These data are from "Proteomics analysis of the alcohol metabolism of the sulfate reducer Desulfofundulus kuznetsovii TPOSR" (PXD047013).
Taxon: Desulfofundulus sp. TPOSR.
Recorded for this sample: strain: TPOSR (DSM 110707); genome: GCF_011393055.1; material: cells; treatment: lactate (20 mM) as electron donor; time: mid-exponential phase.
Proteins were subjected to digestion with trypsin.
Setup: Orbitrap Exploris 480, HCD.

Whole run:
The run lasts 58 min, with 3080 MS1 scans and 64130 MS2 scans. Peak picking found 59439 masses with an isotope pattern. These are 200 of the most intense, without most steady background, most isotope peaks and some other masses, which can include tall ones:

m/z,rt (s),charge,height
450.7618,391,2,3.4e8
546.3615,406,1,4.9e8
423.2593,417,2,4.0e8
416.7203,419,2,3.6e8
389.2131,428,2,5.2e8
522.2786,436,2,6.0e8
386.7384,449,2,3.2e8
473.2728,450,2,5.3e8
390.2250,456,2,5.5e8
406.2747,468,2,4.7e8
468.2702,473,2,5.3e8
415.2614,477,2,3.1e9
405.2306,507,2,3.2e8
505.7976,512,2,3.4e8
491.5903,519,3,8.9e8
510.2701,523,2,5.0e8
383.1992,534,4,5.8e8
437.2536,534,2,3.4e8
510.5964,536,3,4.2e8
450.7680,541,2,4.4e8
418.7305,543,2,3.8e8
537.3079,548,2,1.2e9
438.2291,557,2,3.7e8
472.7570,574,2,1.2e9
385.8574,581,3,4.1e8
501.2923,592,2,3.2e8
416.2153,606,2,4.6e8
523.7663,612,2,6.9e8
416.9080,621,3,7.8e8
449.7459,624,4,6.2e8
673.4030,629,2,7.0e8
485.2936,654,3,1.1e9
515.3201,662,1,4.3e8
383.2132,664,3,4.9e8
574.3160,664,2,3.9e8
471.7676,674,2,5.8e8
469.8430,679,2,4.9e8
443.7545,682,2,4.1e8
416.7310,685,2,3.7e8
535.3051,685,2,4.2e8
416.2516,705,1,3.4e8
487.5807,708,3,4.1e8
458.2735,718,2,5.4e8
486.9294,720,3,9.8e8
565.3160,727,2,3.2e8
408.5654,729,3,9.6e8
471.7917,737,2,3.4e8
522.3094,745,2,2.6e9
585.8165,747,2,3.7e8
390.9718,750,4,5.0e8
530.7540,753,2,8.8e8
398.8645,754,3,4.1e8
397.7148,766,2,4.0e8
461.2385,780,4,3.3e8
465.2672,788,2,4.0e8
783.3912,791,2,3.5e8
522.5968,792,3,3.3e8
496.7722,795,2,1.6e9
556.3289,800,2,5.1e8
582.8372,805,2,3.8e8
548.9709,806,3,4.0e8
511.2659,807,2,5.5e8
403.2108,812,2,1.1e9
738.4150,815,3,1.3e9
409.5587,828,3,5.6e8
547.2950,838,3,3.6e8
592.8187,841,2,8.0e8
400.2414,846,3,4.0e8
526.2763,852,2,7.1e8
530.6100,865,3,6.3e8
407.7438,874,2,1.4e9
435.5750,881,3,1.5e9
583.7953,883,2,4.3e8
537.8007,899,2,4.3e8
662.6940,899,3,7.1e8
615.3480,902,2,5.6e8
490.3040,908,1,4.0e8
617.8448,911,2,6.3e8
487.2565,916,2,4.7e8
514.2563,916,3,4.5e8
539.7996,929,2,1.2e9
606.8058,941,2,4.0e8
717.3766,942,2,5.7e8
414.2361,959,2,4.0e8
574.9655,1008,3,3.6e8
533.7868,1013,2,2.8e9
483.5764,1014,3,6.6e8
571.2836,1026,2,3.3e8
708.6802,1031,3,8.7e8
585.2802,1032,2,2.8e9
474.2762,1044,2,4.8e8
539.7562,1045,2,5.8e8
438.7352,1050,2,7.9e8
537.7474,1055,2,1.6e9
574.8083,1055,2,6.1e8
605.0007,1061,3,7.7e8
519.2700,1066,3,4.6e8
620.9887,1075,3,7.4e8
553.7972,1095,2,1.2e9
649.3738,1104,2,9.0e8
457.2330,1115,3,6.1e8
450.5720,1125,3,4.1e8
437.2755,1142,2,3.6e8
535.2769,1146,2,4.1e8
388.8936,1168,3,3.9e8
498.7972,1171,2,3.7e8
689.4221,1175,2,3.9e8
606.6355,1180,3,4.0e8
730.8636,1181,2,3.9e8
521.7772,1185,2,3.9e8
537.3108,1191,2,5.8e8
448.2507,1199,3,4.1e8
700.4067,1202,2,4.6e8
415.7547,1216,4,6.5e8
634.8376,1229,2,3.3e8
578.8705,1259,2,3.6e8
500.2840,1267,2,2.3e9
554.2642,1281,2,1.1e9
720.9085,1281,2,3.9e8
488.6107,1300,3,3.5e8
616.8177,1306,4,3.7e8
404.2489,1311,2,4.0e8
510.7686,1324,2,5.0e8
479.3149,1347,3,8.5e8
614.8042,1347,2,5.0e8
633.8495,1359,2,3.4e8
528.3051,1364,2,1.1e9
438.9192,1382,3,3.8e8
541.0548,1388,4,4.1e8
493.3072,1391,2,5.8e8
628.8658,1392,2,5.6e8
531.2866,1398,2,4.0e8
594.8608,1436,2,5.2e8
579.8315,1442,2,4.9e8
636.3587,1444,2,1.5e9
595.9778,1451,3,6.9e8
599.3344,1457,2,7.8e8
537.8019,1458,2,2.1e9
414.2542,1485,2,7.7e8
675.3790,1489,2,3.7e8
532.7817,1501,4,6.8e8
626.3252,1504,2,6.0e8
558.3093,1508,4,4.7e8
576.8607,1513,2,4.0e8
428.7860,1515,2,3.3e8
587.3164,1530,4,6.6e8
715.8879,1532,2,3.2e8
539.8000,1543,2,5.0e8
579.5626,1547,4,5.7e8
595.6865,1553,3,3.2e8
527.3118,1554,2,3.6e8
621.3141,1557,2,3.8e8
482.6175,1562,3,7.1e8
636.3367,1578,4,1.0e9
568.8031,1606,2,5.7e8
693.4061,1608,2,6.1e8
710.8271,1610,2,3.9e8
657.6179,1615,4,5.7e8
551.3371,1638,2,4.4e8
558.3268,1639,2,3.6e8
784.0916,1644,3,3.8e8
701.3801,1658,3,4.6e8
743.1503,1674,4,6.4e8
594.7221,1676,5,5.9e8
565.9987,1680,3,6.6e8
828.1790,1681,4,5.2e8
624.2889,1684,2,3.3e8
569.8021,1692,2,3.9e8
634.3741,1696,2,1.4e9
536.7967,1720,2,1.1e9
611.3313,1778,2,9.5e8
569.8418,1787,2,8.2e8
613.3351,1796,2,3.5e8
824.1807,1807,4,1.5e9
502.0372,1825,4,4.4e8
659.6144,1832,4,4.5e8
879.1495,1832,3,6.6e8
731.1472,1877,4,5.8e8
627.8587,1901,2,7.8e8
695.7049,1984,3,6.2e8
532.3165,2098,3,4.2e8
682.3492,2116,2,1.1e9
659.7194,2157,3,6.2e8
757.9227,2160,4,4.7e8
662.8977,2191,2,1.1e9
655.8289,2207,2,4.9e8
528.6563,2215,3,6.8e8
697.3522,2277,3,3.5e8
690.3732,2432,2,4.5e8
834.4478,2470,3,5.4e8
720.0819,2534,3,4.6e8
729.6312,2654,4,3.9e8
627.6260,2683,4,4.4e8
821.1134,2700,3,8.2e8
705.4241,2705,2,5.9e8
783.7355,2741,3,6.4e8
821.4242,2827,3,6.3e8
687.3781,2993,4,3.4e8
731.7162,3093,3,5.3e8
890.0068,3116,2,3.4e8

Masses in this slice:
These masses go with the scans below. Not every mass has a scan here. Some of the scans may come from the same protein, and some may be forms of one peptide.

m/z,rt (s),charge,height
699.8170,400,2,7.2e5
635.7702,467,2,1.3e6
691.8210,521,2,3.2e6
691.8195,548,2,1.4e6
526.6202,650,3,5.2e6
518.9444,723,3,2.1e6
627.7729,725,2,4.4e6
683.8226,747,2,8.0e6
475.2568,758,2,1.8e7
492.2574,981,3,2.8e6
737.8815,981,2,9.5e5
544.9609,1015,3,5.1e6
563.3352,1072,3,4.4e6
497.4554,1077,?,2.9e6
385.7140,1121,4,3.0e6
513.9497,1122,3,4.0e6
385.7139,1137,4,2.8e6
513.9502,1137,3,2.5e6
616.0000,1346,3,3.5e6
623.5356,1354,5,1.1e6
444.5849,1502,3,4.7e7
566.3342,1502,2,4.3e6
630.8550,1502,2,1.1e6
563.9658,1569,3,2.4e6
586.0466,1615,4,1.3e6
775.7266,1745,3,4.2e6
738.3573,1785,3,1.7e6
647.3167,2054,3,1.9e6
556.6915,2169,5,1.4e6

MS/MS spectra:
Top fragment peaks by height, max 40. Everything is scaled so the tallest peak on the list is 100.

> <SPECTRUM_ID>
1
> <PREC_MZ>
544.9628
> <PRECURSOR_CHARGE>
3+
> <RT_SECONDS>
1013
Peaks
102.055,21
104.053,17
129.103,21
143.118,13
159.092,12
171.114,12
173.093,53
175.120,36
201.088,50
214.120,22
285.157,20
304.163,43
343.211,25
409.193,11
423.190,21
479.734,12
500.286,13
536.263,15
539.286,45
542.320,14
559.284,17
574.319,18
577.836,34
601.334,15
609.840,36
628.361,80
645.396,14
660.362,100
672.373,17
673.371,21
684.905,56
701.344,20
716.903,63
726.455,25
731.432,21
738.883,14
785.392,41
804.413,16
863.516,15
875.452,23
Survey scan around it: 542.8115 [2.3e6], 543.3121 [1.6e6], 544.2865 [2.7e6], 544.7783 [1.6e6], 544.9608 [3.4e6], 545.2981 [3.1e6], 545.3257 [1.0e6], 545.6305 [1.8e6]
Best candidate: AEITAAM[Oxidation]VKELRER, 0.90
Protein: Elongation factor Ts (tsf, A0A1M6B2X9, Desulfofundulus thermosubterraneus)
Fragment ions: y1 = 175.120, y2 = 304.163, y9^2 = 574.319, y10^2 = 609.840, y11^2 = 660.362, y12^2 = 716.903, b2 = 201.088, y9-CH4SO^2 = 542.320, y10-CH4SO^2 = 577.836, y11-CH4SO^2 = 628.361, y12-CH4SO^2 = 684.905, b8-H2O = 785.392, a2 = 173.093, p-NH3^3 = 539.286, immonium E = 102.055, immonium M = 104.053
Looks chimeric with: VNAMITDPAR/2 at m/z 544.28, with b2 = 214.120, b3 = 285.157, y3 = 343.211, y5 = 559.284, y6 = 672.373

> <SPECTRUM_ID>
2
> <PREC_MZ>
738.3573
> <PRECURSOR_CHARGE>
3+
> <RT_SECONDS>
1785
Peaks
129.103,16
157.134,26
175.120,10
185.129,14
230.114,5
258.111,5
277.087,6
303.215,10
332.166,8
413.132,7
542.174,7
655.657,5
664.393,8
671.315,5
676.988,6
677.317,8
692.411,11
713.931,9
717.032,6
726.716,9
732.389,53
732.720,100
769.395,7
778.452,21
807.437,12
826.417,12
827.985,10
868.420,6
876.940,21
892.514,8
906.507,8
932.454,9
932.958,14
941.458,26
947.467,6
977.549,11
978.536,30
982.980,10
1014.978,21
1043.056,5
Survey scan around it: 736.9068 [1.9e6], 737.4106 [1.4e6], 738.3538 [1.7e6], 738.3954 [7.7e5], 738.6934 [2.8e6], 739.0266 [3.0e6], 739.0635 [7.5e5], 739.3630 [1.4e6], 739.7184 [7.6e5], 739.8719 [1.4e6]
Best candidate: ALM[Oxidation]ETNGDMEKAVDFLREK, 0.99
Protein: Elongation factor Ts (tsf, A0A1M6B2X9, Desulfofundulus thermosubterraneus)
Fragment ions: y5 = 692.411, y6 = 807.437, y7 = 906.507, y8 = 977.549, y13^2 = 769.395, y14^2 = 826.417, y15^2 = 876.940, y16^2 = 941.458, y17^2 = 1014.978, y17^3 = 676.988, b2 = 185.129, b3 = 332.166, y1-H2O = 129.103, y15-NH3^2 = 868.420, y16-H2O^2 = 932.454, y16-NH3^2 = 932.958, y17-CH4SO^2 = 982.980, a2 = 157.134, p-CH4SO^3 = 717.032, y17^3 iso1 = 677.317

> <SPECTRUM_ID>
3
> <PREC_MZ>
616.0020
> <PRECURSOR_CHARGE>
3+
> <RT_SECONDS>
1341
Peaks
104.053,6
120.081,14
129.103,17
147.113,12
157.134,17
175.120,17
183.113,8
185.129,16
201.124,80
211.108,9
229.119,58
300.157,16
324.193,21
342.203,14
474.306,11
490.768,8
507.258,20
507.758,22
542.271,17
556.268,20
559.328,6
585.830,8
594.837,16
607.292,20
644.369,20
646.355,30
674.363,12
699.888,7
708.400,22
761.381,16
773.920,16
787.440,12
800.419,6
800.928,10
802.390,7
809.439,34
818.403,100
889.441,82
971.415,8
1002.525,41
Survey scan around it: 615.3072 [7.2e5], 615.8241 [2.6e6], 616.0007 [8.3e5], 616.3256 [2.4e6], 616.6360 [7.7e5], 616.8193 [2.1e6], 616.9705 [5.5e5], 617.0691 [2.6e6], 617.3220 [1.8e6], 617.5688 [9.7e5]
Best candidate: DIAMQVAAARPEYVRR, 0.90
Protein: Elongation factor Ts (tsf, A0A1M6B2X9, Desulfofundulus thermosubterraneus)
Fragment ions: y1 = 175.120, y10^2 = 594.837, y11^2 = 644.369, y12^2 = 708.400, y13^2 = 773.920, y14^2 = 809.439, b2 = 229.119, b3 = 300.157, y10-H2O^2 = 585.830, y12-NH3^2 = 699.888, y14-NH3^2 = 800.928, b2-H2O = 211.108, a2 = 201.124, immonium M = 104.053

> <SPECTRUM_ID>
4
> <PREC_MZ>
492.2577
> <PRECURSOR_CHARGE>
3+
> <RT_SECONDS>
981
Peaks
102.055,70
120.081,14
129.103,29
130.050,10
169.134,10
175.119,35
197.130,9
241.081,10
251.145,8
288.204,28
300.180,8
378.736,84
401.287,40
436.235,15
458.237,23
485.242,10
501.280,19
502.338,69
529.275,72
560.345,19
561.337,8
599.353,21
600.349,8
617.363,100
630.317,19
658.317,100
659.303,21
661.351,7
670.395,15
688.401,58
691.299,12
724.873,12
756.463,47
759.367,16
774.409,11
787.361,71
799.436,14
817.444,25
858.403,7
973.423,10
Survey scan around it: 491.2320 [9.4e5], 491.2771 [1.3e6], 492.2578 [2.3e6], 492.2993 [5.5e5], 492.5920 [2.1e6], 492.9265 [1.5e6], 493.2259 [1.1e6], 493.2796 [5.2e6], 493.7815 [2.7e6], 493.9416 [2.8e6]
Best candidate: ARETAEEADTLIR, 0.99
Protein: HEPN domain-containing protein (SAMN02745219_02689, A0A1M6JSH6, Desulfofundulus thermosubterraneus)
Fragment ions: y1 = 175.119, y2 = 288.204, y3 = 401.287, y4 = 502.338, y5 = 617.363, y6 = 688.401, y7 = 817.444, b4 = 458.237, b5 = 529.275, b6 = 658.317, b7 = 787.361, b8 = 858.403, b9 = 973.423, y5-H2O = 599.353, y5-H2O^2 = 300.180, y6-H2O = 670.395, y7-H2O = 799.436, a5 = 501.280, a7 = 759.367, immonium E = 102.055

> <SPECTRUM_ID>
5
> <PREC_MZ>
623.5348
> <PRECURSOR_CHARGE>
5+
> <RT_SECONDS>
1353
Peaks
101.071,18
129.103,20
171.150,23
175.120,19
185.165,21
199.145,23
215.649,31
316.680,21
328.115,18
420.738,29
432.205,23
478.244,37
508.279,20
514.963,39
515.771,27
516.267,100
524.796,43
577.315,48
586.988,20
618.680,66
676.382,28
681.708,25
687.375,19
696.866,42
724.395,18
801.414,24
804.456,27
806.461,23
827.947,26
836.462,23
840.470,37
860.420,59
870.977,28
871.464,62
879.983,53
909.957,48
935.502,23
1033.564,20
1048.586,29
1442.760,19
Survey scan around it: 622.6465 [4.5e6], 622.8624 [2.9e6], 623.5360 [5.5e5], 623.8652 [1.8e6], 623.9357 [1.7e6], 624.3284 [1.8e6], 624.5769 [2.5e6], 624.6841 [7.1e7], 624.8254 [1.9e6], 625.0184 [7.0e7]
Best candidate: REDVPEHVIAREKEVLAAQAANEGKPEK, 0.60
Protein: Elongation factor Ts (tsf, A0A1M6B2X9, Desulfofundulus thermosubterraneus), if the peptide is right
Fragment ions: y6 = 687.375, y7 = 801.414, b7^2 = 432.205, b18^3 = 681.708, b19^3 = 724.395, y1-H2O = 129.103, immonium Q = 101.071

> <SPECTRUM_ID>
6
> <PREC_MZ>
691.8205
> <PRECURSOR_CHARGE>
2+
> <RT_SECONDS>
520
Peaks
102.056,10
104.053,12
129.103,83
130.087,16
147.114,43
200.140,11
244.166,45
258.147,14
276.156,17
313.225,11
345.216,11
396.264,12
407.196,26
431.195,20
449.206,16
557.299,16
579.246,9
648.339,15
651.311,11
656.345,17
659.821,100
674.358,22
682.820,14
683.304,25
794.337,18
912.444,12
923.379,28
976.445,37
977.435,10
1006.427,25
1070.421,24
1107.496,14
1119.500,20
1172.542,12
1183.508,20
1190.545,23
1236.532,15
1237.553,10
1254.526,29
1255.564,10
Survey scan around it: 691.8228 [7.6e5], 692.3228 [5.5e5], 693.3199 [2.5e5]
Best candidate: KALM[Oxidation]ETNGDMEK, 0.99
Protein: Elongation factor Ts (tsf, A0A1M6B2X9, Desulfofundulus thermosubterraneus)
Fragment ions: y1 = 147.114, y2 = 276.156, y3 = 407.196, y5 = 579.246, y7 = 794.337, y8 = 923.379, y9 = 1070.421, y10 = 1183.508, y11 = 1254.526, b2 = 200.140, b3 = 313.225, b9 = 976.445, b10 = 1107.496, b11 = 1236.532, y1-H2O = 129.103, y1-NH3 = 130.087, y2-H2O = 258.147, y10-CH4SO = 1119.500, y11-CH4SO = 1190.545, b4-CH4SO = 396.264, b9-CH4SO = 912.444, p-CH4SO^2 = 659.821, p-H2O^2 = 682.820, p-NH3^2 = 683.304, immonium E = 102.056, immonium M = 104.053

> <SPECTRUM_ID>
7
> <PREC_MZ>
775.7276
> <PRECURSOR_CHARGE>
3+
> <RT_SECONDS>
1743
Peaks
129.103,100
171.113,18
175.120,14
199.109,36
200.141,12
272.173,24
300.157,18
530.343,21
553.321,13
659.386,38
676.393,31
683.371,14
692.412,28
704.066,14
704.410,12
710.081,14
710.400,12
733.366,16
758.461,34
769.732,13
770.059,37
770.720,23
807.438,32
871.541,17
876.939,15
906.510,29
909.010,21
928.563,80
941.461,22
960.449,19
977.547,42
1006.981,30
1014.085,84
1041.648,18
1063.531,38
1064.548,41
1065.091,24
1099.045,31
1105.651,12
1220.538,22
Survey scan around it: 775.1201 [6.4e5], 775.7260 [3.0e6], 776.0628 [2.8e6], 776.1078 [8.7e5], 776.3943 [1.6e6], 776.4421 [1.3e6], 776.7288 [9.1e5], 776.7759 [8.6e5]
Compared with scan 2, this peptide measures about 112.11 Da heavier. The peaks in common include scan 2's y5, y6, y7, y8, y15^2 and y16^2.
Best candidate: KALMETNGDMEKAVDFLREK, 0.99
Protein: Elongation factor Ts (tsf, A0A1M6B2X9, Desulfofundulus thermosubterraneus)
Fragment ions: y5 = 692.412, y6 = 807.438, y7 = 906.510, y8 = 977.547, y9 = 1105.651, y9^2 = 553.321, y11^2 = 683.371, y15^2 = 876.939, y16^2 = 941.461, y17^2 = 1006.981, y18^2 = 1063.531, y19^2 = 1099.045, b2 = 200.141, b9 = 960.449, b11 = 1220.538, y1-H2O = 129.103, p-H2O^3 = 769.732, p-NH3^3 = 770.059

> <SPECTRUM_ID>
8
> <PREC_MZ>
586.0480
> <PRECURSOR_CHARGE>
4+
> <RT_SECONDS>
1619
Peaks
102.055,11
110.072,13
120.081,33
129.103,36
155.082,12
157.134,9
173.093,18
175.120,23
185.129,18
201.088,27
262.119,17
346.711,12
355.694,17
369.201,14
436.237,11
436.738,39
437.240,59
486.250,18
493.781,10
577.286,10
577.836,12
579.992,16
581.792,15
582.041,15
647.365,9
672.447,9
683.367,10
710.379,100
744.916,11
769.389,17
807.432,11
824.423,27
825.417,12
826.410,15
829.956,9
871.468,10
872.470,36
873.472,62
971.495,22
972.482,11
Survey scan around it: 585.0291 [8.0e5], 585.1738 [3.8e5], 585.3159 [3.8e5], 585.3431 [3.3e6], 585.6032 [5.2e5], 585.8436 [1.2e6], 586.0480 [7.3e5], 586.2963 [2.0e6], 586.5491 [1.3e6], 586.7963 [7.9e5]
Compared with scan 2, the neutral mass is about 128.11 Da heavier. Recurring here: that scan's y6, y13^2 and y14^2.
Best candidate: KALM[Oxidation]ETNGDMEKAVDFLREK, 0.90
Protein: Elongation factor Ts (tsf, A0A1M6B2X9, Desulfofundulus thermosubterraneus)
Fragment ions: y5^2 = 346.711, y6 = 807.432, y11^2 = 683.367, y13^2 = 769.389, y14^2 = 826.410, y1-H2O = 129.103, p-NH3^4 = 581.792, immonium E = 102.055, immonium F = 120.081, p-NH3^4 iso1 = 582.041

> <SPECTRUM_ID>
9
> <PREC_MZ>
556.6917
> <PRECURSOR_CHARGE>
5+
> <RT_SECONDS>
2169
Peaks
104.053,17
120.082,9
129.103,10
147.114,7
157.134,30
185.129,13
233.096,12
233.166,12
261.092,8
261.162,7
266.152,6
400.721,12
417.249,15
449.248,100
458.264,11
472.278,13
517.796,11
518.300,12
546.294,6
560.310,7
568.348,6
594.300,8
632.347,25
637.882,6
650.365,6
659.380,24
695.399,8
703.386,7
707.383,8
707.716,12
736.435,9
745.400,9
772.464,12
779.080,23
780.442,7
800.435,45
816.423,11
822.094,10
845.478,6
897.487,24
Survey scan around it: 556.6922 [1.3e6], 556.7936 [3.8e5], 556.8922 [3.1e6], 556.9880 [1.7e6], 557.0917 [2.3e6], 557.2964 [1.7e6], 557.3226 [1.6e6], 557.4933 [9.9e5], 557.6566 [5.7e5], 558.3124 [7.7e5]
Best candidate: ALMETNGDMEKAVDFLREKGLAAAAK, 0.90
Protein: Elongation factor Ts (tsf, A0A1M6B2X9, Desulfofundulus thermosubterraneus)
Fragment ions: y1 = 147.114, y12^2 = 637.882, y13^2 = 695.399, y15^2 = 780.442, y20^3 = 707.383, y21^3 = 745.400, y22^3 = 779.080, y23^3 = 822.094, b2 = 185.129, y1-H2O = 129.103, y14-NH3^2 = 736.435, a2 = 157.134, immonium M = 104.053, immonium F = 120.082, y20^3 iso1 = 707.716
Looks chimeric with: FLEVIGLPPAPQM[Oxidation]IK/3 at m/z 556.99, with b2 = 261.162, y5 = 632.347, b6 = 659.380, y6 = 703.386, b7 = 772.464, y7 = 800.435, y8 = 897.487

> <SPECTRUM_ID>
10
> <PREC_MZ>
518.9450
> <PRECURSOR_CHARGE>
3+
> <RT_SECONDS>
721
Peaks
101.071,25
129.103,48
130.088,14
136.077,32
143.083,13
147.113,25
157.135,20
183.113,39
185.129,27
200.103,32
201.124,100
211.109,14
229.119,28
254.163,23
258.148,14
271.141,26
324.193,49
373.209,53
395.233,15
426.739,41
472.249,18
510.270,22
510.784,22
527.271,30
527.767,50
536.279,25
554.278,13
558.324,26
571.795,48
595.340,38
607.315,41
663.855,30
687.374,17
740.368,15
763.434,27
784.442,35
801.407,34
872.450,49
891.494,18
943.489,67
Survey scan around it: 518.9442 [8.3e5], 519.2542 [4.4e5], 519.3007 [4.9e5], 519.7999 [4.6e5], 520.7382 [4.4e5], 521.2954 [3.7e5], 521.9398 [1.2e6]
Best candidate: EVLAAQAANEGKPEK, 0.99
Protein: Elongation factor Ts (tsf, A0A1M6B2X9, Desulfofundulus thermosubterraneus)
Fragment ions: y1 = 147.113, y3 = 373.209, y5 = 558.324, y6 = 687.374, y7 = 801.407, y8 = 872.450, y9 = 943.489, y9^2 = 472.249, y10^2 = 536.279, y11^2 = 571.795, y12^2 = 607.315, y13^2 = 663.855, b2 = 229.119, y1-H2O = 129.103, y1-NH3 = 130.088, y2-H2O = 258.148, y10-H2O^2 = 527.271, y10-NH3^2 = 527.767, b2-H2O = 211.109, b3-H2O = 324.193, b4-H2O = 395.233, a2 = 201.124, int. AA = 143.083, int. LA-CO = 157.135, int. LA = 185.129, int. AQ = 200.103, int. AAQ = 271.141, immonium Q = 101.071

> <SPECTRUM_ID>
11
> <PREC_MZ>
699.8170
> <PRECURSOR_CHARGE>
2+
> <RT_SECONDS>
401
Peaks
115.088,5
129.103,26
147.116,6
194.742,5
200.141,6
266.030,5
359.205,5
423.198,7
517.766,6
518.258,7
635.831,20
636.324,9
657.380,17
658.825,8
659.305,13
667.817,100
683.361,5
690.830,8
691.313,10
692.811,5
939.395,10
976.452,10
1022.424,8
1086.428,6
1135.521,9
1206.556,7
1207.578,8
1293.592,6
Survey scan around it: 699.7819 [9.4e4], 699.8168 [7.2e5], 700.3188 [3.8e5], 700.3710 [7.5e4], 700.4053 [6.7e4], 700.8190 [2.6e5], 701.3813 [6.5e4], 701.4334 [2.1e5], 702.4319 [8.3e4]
Compared with scan 6, this peptide measures about 15.99 Da heavier. Recurring here: that scan's b2, b9 and y1. Shifted by that mass: that scan's y3 to 423.198, y9 to 1086.428.
Best candidate: KALM[Oxidation]ETNGDM[Oxidation]EK, 0.90
Protein: Elongation factor Ts (tsf, A0A1M6B2X9, Desulfofundulus thermosubterraneus)
Fragment ions: y1 = 147.116, y3 = 423.198, y8 = 939.395, y9 = 1086.428, b2 = 200.141, b9 = 976.452, y1-H2O = 129.103, y9-CH4SO = 1022.424, y11-CH4SO = 1206.556, p-H2O^2 = 690.830, p-NH3^2 = 691.313

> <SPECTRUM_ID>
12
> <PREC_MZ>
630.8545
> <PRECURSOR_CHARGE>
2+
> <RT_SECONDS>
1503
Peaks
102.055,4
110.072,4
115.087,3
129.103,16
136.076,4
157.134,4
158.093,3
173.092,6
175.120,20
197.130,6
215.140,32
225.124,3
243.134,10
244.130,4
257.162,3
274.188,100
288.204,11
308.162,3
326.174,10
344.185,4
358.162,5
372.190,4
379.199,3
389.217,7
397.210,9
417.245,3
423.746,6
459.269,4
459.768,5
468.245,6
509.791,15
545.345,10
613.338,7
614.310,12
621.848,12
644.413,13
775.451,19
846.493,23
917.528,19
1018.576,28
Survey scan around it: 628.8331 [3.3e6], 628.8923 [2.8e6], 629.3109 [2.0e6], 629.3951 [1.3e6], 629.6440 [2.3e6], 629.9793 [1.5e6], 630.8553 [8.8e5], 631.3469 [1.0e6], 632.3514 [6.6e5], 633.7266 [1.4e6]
Best candidate: EITAAMVKELR, 0.99
Protein: Elongation factor Ts (tsf, A0A1M6B2X9, Desulfofundulus thermosubterraneus)
Fragment ions: y1 = 175.120, y2 = 288.204, y3 = 417.245, y4 = 545.345, y5 = 644.413, y6 = 775.451, y7 = 846.493, y7^2 = 423.746, y8 = 917.528, y8^2 = 459.269, y9 = 1018.576, y9^2 = 509.791, b2 = 243.134, b3 = 344.185, y1-NH3 = 158.093, b2-H2O = 225.124, b3-H2O = 326.174, b4-H2O = 397.210, b5-H2O = 468.245, a1 = 102.055, a2 = 215.140, p-H2O^2 = 621.848, int. TA = 173.092, int. TAA = 244.130

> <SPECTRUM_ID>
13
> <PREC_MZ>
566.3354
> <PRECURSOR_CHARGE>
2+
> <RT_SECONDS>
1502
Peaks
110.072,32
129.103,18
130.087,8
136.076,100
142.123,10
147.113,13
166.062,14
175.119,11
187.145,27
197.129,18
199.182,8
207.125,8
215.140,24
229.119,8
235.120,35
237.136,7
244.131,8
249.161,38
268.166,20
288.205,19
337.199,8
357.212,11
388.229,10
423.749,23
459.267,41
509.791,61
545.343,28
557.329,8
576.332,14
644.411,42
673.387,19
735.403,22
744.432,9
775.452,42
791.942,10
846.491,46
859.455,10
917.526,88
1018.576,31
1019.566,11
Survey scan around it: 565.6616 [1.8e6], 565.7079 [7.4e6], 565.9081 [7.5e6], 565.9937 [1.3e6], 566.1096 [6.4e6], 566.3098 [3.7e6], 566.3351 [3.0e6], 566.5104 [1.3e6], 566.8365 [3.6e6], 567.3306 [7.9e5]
Against scan 12, this peptide measures about 129.04 Da lighter. The two peak together, so the shorter may have broken off the longer in the ion source. The peaks in common include scan 12's y5, y6, y7, y7^2, y8, y8^2, y9 and y9^2. Moved by the same mass: scan 12's b3 to 215.140 (b2 here).
Best candidate: ITAAMVKELR, 0.99
Protein: Elongation factor Ts (tsf, A0A1M6B2X9, Desulfofundulus thermosubterraneus)
Fragment ions: y1 = 175.119, y2 = 288.205, y4 = 545.343, y5 = 644.411, y6 = 775.452, y6^2 = 388.229, y7 = 846.491, y7^2 = 423.749, y8 = 917.526, y8^2 = 459.267, y9 = 1018.576, y9^2 = 509.791, b2 = 215.140, b4 = 357.212, b2-H2O = 197.129, b3-H2O = 268.166, a2 = 187.145, p-H2O^2 = 557.329, int. TAA = 244.131

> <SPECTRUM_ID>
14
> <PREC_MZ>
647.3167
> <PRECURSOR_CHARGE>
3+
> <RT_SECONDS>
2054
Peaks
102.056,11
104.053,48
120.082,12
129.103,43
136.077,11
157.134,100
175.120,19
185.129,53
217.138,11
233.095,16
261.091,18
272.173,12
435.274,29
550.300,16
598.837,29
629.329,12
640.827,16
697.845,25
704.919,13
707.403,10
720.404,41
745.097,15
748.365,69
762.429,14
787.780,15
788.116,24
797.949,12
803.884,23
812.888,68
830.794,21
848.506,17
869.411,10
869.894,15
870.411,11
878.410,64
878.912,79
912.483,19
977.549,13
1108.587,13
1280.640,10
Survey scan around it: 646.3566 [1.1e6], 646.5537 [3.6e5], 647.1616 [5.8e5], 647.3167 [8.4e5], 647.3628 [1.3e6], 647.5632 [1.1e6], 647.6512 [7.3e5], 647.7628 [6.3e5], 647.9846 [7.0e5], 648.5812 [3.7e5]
Best candidate: ALMETNGDMEKAVDFLR, 0.99
Protein: Elongation factor Ts (tsf, A0A1M6B2X9, Desulfofundulus thermosubterraneus)
Fragment ions: y1 = 175.120, y3 = 435.274, y4 = 550.300, y6 = 720.404, y7 = 848.506, y8 = 977.549, y9 = 1108.587, y11 = 1280.640, y11^2 = 640.827, y12^2 = 697.845, y13^2 = 748.365, y14^2 = 812.888, y15^2 = 878.410, b2 = 185.129, y14-H2O^2 = 803.884, y15-H2O^2 = 869.411, y15-NH3^2 = 869.894, a2 = 157.134, int. ME-CO = 233.095, int. ME = 261.091, immonium E = 102.056, immonium M = 104.053, immonium F = 120.082, y15^2 iso1 = 878.912

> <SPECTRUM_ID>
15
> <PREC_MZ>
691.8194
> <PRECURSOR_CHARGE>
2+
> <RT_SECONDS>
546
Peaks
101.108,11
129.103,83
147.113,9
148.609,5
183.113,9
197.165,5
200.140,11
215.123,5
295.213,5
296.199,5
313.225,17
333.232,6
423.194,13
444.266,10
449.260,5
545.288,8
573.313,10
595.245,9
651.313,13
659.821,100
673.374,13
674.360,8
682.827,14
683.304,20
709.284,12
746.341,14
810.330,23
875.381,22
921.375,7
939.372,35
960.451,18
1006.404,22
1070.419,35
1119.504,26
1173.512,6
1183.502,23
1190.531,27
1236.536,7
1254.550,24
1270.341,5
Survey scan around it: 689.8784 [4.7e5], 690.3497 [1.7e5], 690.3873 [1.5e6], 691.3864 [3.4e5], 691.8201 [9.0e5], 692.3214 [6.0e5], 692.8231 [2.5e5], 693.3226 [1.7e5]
Same precursor as scan 6 and at about the same time. A modification may sit on another residue here, which would move the fragments between the two sites. The peaks in common include that scan's b2, b3, b11, y1, y9, y10 and y11.
Best candidate: KALMETNGDM[Oxidation]EK, 0.99
Protein: Elongation factor Ts (tsf, A0A1M6B2X9, Desulfofundulus thermosubterraneus)
Fragment ions: y1 = 147.113, y3 = 423.194, y5 = 595.245, y6 = 709.284, y7 = 810.330, y8 = 939.372, y9 = 1070.419, y10 = 1183.502, y11 = 1254.550, b2 = 200.140, b3 = 313.225, b4 = 444.266, b5 = 573.313, b6 = 674.360, b9 = 960.451, b11 = 1236.536, y1-H2O = 129.103, y7-CH4SO = 746.341, y8-CH4SO = 875.381, y8-H2O = 921.375, y10-CH4SO = 1119.504, b2-NH3 = 183.113, b3-H2O = 295.213, b3-NH3 = 296.199, a1 = 101.108, p-CH4SO^2 = 659.821, p-H2O^2 = 682.827, p-NH3^2 = 683.304

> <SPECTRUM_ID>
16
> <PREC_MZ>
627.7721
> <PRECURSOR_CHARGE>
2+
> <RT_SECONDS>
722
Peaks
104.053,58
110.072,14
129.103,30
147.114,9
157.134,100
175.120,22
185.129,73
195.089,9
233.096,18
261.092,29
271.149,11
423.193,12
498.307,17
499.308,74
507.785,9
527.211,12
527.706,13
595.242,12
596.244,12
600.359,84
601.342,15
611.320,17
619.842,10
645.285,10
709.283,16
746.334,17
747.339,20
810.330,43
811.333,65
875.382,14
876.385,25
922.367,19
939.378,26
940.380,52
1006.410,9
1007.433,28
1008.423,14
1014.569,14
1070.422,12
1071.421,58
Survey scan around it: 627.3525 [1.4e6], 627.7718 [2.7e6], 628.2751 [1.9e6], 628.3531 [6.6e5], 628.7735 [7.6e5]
Relative to scan 15, this peptide measures about 128.09 Da lighter. Recurring here: scan 15's y1, y3, y5, y6, y7, y8 and y9. Moved by the same mass: scan 15's b3 to 185.129 (b2 here).
Best candidate: ALMETNGDM[Oxidation]EK, 0.99
Protein: Elongation factor Ts (tsf, A0A1M6B2X9, Desulfofundulus thermosubterraneus)
Fragment ions: y1 = 147.114, y3 = 423.193, y5 = 595.242, y6 = 709.283, y7 = 810.330, y8 = 939.378, y9 = 1070.422, b2 = 185.129, y1-H2O = 129.103, y6-CH4SO = 645.285, y7-CH4SO = 746.334, y8-CH4SO = 875.382, a2 = 157.134, immonium M = 104.053

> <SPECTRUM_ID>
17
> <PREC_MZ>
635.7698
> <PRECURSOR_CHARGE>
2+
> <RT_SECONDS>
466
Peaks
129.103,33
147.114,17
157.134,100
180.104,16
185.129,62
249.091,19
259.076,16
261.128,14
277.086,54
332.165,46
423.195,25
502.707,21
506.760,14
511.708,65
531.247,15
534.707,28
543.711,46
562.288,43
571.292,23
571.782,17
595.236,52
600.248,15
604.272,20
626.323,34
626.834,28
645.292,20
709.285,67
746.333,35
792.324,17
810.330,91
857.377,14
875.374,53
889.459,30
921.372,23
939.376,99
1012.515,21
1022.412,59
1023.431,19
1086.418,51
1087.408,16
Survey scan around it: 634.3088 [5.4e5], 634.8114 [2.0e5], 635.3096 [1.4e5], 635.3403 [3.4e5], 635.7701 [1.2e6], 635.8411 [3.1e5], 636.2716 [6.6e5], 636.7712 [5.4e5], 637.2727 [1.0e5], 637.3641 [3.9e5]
Relative to scan 16, this peptide measures about 16.00 Da heavier. Recurring here: that scan's b2, y1, y3, y5, y6, y7 and y8. Moved by the same mass: scan 16's y9 to 1086.418.
Best candidate: ALM[Oxidation]ETNGDM[Oxidation]EK, 0.99
Protein: Elongation factor Ts (tsf, A0A1M6B2X9, Desulfofundulus thermosubterraneus)
Fragment ions: y1 = 147.114, y3 = 423.195, y5 = 595.236, y6 = 709.285, y7 = 810.330, y8 = 939.376, y9 = 1086.418, y9^2 = 543.711, y10^2 = 600.248, b2 = 185.129, b3 = 332.165, y1-H2O = 129.103, y7-CH4SO = 746.333, y7-H2O = 792.324, y8-CH4SO = 875.374, y8-H2O = 921.372, y9-CH4SO = 1022.412, y9-CH4SO^2 = 511.708, y9-H2O^2 = 534.707, a2 = 157.134, int. M[Oxidation]E-CO = 249.091, int. M[Oxidation]E-H2O = 259.076, int. LM[Oxidation] = 261.128, int. M[Oxidation]E = 277.086

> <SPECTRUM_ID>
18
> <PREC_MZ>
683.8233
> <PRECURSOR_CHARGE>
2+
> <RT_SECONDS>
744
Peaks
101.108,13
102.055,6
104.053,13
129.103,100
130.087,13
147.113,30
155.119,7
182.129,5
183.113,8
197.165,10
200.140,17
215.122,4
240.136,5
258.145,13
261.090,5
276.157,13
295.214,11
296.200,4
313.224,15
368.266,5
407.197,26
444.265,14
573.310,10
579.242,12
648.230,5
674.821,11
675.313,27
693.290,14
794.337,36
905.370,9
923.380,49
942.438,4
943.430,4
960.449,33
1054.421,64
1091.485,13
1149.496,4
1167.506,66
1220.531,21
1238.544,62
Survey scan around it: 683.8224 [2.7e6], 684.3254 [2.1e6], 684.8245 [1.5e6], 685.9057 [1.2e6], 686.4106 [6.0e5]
Compared with scan 15, this peptide measures about 15.99 Da lighter. Shared peaks include scan 15's b2, b3, b4, b5, b9 and y1. Shifted by that mass: scan 15's b11 to 1220.531, y3 to 407.197, y5 to 579.242, y6 to 693.290, y7 to 794.337.
Best candidate: KALMETNGDMEK, 0.99
Protein: Elongation factor Ts (tsf, A0A1M6B2X9, Desulfofundulus thermosubterraneus)
Fragment ions: y1 = 147.113, y2 = 276.157, y3 = 407.197, y5 = 579.242, y6 = 693.290, y7 = 794.337, y8 = 923.380, y9 = 1054.421, y10 = 1167.506, y11 = 1238.544, b2 = 200.140, b3 = 313.224, b4 = 444.265, b5 = 573.310, b9 = 960.449, b10 = 1091.485, b11 = 1220.531, y1-H2O = 129.103, y1-NH3 = 130.087, y2-H2O = 258.145, y8-H2O = 905.370, y10-H2O = 1149.496, b2-H2O = 182.129, b2-NH3 = 183.113, b3-H2O = 295.214, b3-NH3 = 296.200, b9-H2O = 942.438, b9-NH3 = 943.430, a1 = 101.108, p-H2O^2 = 674.821, p-NH3^2 = 675.313, int. ME = 261.090, immonium E = 102.055, immonium M = 104.053

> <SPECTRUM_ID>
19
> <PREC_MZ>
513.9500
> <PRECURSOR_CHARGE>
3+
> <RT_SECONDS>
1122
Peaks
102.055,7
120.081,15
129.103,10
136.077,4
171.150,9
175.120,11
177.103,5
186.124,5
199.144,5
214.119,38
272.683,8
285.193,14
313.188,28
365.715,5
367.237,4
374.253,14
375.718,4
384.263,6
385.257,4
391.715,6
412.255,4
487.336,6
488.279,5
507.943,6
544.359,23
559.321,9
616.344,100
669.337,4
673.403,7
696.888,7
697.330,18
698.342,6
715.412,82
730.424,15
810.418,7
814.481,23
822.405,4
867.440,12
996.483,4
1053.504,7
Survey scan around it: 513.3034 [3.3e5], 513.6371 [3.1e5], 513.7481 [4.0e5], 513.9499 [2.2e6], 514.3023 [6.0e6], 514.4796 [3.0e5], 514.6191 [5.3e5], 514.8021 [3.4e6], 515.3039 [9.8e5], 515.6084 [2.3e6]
Best candidate: FTRYELGEGLAKR, 0.99
Protein: Elongation factor Ts (tsf, A0A1M6B2X9, Desulfofundulus thermosubterraneus)
Fragment ions: y1 = 175.120, y3 = 374.253, y4 = 487.336, y5 = 544.359, y5^2 = 272.683, y6 = 673.403, y7 = 730.424, y7^2 = 365.715, y12^2 = 696.888, b5 = 697.330, b6 = 810.418, b7 = 867.440, b8 = 996.483, b9 = 1053.504, a5 = 669.337, p-H2O^3 = 507.943, immonium E = 102.055, immonium F = 120.081, immonium Y = 136.077
Looks chimeric with: GGVVVGAEIAR/2 at m/z 514.30, with b3 = 214.119, b4 = 313.188, b5 = 412.255, y5 = 559.321, y6 = 616.344, y7 = 715.412, y8 = 814.481

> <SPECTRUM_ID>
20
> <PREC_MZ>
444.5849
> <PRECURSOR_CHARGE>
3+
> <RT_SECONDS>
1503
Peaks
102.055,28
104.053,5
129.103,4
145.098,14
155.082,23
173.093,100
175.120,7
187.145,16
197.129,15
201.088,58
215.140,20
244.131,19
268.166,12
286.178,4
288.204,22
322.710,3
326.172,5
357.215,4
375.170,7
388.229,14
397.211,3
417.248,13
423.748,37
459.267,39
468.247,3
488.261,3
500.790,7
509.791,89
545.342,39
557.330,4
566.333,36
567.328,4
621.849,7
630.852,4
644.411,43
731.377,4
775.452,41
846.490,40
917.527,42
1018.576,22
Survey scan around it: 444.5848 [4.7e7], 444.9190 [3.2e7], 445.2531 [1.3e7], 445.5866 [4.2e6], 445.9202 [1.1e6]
Compared with scan 12, this peptide measures about 71.04 Da heavier. The two peak together, so the shorter may have broken off the longer in the ion source. The peaks in common include that scan's y5, y6, y7, y7^2, y8, y8^2, y9 and y9^2.
Best candidate: AEITAAMVKELR, 0.99
Protein: Elongation factor Ts (tsf, A0A1M6B2X9, Desulfofundulus thermosubterraneus)
Fragment ions: y1 = 175.120, y2 = 288.204, y3 = 417.248, y4 = 545.342, y5 = 644.411, y5^2 = 322.710, y6 = 775.452, y6^2 = 388.229, y7 = 846.490, y7^2 = 423.748, y8 = 917.527, y8^2 = 459.267, y9 = 1018.576, y9^2 = 509.791, y10^2 = 566.333, y11^2 = 630.852, b2 = 201.088, y9-H2O^2 = 500.790, y10-H2O^2 = 557.330, y11-H2O^2 = 621.849, b4-H2O = 397.211, b5-H2O = 468.247, a2 = 173.093, a3 = 286.178, int. IT-CO = 187.145, int. IT-H2O = 197.129, int. IT = 215.140, int. TAA = 244.131, int. VKE = 357.215, int. TAAM = 375.170, immonium E = 102.055, immonium M = 104.053

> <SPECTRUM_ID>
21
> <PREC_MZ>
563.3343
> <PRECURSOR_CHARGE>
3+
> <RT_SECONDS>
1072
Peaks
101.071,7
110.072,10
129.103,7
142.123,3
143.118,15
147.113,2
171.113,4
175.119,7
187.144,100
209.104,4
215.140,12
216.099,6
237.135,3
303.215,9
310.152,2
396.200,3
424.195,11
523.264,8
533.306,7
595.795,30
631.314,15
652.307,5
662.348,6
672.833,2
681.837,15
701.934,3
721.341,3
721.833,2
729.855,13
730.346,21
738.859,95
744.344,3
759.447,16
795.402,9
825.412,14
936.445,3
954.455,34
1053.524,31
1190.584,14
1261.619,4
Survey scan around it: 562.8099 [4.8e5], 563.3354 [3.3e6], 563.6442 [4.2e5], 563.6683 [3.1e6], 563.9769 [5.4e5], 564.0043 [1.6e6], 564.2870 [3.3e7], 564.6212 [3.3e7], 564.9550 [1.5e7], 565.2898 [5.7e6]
Best candidate: AVDFLREKGLAAAAKK, 0.60
Protein: Elongation factor Ts (tsf, A0A1M6B2X9, Desulfofundulus thermosubterraneus), if the peptide is right
Fragment ions: y1 = 147.113, y13^2 = 701.934, y14^2 = 759.447, b2 = 171.113, y1-H2O = 129.103, a2 = 143.118

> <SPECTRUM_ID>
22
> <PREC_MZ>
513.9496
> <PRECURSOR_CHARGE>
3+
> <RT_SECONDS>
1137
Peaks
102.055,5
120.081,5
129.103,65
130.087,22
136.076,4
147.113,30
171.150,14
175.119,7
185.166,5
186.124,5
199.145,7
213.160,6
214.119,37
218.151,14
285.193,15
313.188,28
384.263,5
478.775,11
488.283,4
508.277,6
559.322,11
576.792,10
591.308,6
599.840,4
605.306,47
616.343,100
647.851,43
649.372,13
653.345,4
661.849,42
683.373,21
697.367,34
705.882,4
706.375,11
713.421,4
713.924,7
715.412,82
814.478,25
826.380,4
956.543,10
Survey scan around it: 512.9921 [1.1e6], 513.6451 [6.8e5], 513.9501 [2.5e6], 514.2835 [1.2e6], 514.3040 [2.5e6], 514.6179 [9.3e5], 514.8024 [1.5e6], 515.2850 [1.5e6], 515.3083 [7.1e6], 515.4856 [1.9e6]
Best candidate: RFTRYELGEGLAK, 0.90
Protein: Elongation factor Ts (tsf, A0A1M6B2X9, Desulfofundulus thermosubterraneus)
Fragment ions: y1 = 147.113, y2 = 218.151, b9^2 = 576.792, b10^2 = 605.306, b11^2 = 661.849, b12^2 = 697.367, y1-H2O = 129.103, y1-NH3 = 130.087, b5-H2O = 706.375, p-NH3^3 = 508.277, immonium E = 102.055, immonium F = 120.081, immonium Y = 136.076
Looks chimeric with: GGVVVGAEIAR/2 at m/z 514.30, with y1 = 175.119, b3 = 214.119, b4 = 313.188, y4 = 488.283, y5 = 559.322, y6 = 616.343, y7 = 715.412, y8 = 814.478

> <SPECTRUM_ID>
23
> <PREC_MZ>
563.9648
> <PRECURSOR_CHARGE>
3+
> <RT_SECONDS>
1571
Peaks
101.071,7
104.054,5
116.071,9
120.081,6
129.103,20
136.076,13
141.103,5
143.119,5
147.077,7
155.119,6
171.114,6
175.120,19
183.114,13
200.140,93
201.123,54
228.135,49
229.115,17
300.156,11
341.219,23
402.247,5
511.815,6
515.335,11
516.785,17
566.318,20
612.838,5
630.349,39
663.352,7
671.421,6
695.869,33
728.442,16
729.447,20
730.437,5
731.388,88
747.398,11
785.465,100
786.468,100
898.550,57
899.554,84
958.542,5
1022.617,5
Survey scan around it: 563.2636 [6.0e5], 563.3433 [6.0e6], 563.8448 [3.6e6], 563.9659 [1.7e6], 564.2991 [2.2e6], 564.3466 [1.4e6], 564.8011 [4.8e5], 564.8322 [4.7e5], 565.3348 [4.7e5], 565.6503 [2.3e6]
Relative to scan 3, the neutral mass is about 156.11 Da lighter. Recurring here: that scan's b3 and y1. Shifted by that mass, divided by the ion's charge: scan 3's y10^2 to 516.785 (y9^2 here), y11^2 to 566.318 (y10^2 here), y12^2 to 630.349 (y11^2 here), y13^2 to 695.869 (y12^2 here), y14^2 to 731.388 (y13^2 here).
Best candidate: DIAMQVAAARPEYVR, 0.99
Protein: Elongation factor Ts (tsf, A0A1M6B2X9, Desulfofundulus thermosubterraneus)
Fragment ions: y1 = 175.120, y5 = 663.352, y9^2 = 516.785, y10^2 = 566.318, y11^2 = 630.349, y12^2 = 695.869, y13^2 = 731.388, b3 = 300.156, a2 = 201.123, immonium Q = 101.071, immonium M = 104.054, immonium Y = 136.076

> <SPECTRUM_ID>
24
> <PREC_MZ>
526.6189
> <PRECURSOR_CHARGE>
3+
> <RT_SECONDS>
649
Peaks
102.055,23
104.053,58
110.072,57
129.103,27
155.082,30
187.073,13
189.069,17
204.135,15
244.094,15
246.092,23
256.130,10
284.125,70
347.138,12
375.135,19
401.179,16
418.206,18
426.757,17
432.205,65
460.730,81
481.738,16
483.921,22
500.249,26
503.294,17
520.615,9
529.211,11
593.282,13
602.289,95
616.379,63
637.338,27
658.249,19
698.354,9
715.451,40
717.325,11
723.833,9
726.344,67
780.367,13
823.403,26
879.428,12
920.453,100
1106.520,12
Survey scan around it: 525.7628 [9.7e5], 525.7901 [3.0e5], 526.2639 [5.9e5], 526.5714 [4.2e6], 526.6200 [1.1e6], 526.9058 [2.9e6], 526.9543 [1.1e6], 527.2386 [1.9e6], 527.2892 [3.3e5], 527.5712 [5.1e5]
Best candidate: REDVPEHVIAREK, 0.99
Protein: Elongation factor Ts (tsf, A0A1M6B2X9, Desulfofundulus thermosubterraneus)
Fragment ions: y4 = 503.294, y5 = 616.379, y6 = 715.451, y7^2 = 426.757, b3 = 401.179, b4 = 500.249, b6 = 726.344, b7^2 = 432.205, b8^2 = 481.738, y1-H2O = 129.103, p-H2O^3 = 520.615, immonium E = 102.055, immonium H = 110.072

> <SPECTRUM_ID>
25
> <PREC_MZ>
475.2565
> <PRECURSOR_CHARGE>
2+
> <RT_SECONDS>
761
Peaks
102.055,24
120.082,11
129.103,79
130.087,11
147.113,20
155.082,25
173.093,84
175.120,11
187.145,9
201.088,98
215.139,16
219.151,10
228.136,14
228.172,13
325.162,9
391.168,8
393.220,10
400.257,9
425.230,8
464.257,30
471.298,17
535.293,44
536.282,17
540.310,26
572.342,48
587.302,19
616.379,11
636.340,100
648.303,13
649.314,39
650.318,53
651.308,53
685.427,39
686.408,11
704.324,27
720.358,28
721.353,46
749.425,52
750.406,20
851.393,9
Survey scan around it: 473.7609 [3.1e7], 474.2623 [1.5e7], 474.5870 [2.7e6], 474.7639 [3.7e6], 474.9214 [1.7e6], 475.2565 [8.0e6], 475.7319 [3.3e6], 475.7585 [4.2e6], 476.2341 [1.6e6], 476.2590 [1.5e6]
Relative to scan 20, this peptide measures about 382.23 Da lighter. Recurring here: scan 20's b2. Shifted by that mass: that scan's y6 to 393.220 (y3 here), y7 to 464.257 (y4 here), y8 to 535.293 (y5 here), y9 to 636.340 (y6 here).
Best candidate: AEITAAM[Oxidation]VK, 0.99
Protein: Elongation factor Ts (tsf, A0A1M6B2X9, Desulfofundulus thermosubterraneus)
Fragment ions: y1 = 147.113, y3 = 393.220, y4 = 464.257, y5 = 535.293, y6 = 636.340, y7 = 749.425, b2 = 201.088, b7 = 704.324, y1-H2O = 129.103, y1-NH3 = 130.087, y2-H2O = 228.172, y4-CH4SO = 400.257, y5-CH4SO = 471.298, y6-CH4SO = 572.342, y7-CH4SO = 685.427, a2 = 173.093, int. IT-CO = 187.145, int. IT = 215.139, int. TAAM[Oxidation] = 391.168, immonium E = 102.055

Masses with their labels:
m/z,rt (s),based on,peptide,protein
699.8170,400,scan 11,KALM[Oxidation]ETNGDM[Oxidation]EK,tsf
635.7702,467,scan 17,ALM[Oxidation]ETNGDM[Oxidation]EK,tsf
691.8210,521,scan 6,KALM[Oxidation]ETNGDMEK,tsf
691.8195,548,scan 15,KALMETNGDM[Oxidation]EK,tsf
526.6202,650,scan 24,REDVPEHVIAREK,tsf
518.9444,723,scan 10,EVLAAQAANEGKPEK,tsf
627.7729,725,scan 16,ALMETNGDM[Oxidation]EK,tsf
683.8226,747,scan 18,KALMETNGDMEK,tsf
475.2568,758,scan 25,AEITAAM[Oxidation]VK,tsf
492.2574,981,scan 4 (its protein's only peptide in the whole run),ARETAEEADTLIR,HEPN domain-containing protein (A0A1M6JSH6) (rests on one peptide)
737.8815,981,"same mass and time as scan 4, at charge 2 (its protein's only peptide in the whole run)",ARETAEEADTLIR,HEPN domain-containing protein (A0A1M6JSH6) (rests on one peptide)
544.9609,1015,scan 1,AEITAAM[Oxidation]VKELRER,tsf
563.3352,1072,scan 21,AVDFLREKGLAAAAKK (uncertain),"tsf, if the peptide is right"
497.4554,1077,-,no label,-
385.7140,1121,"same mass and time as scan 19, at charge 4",FTRYELGEGLAKR,tsf
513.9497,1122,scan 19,FTRYELGEGLAKR,tsf
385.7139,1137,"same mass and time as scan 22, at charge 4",RFTRYELGEGLAK,tsf
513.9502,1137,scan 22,RFTRYELGEGLAK,tsf
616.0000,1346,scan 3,DIAMQVAAARPEYVRR,tsf
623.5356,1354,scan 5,REDVPEHVIAREKEVLAAQAANEGKPEK (uncertain),"tsf, if the peptide is right"
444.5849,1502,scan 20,AEITAAMVKELR,tsf
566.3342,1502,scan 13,ITAAMVKELR,tsf
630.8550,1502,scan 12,EITAAMVKELR,tsf
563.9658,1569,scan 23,DIAMQVAAARPEYVR,tsf
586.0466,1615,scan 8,KALM[Oxidation]ETNGDMEKAVDFLREK,tsf
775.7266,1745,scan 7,KALMETNGDMEKAVDFLREK,tsf
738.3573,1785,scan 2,ALM[Oxidation]ETNGDMEKAVDFLREK,tsf
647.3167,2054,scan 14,ALMETNGDMEKAVDFLR,tsf
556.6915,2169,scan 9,ALMETNGDMEKAVDFLREKGLAAAAK,tsf

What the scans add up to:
- Scans 1, 2, 3, 6, 7, 8, 9, 10, 11, 12, 13, 14, 15, 16, 17, 18, 19, 20, 22, 23, 24 and 25: 17 peptides of Elongation factor Ts (tsf, A0A1M6B2X9, Desulfofundulus thermosubterraneus). These scans cover residues 2-15, 25-51, 97-139 and 190-203 of its 217 residues. Scans 5 and 21 may belong here too.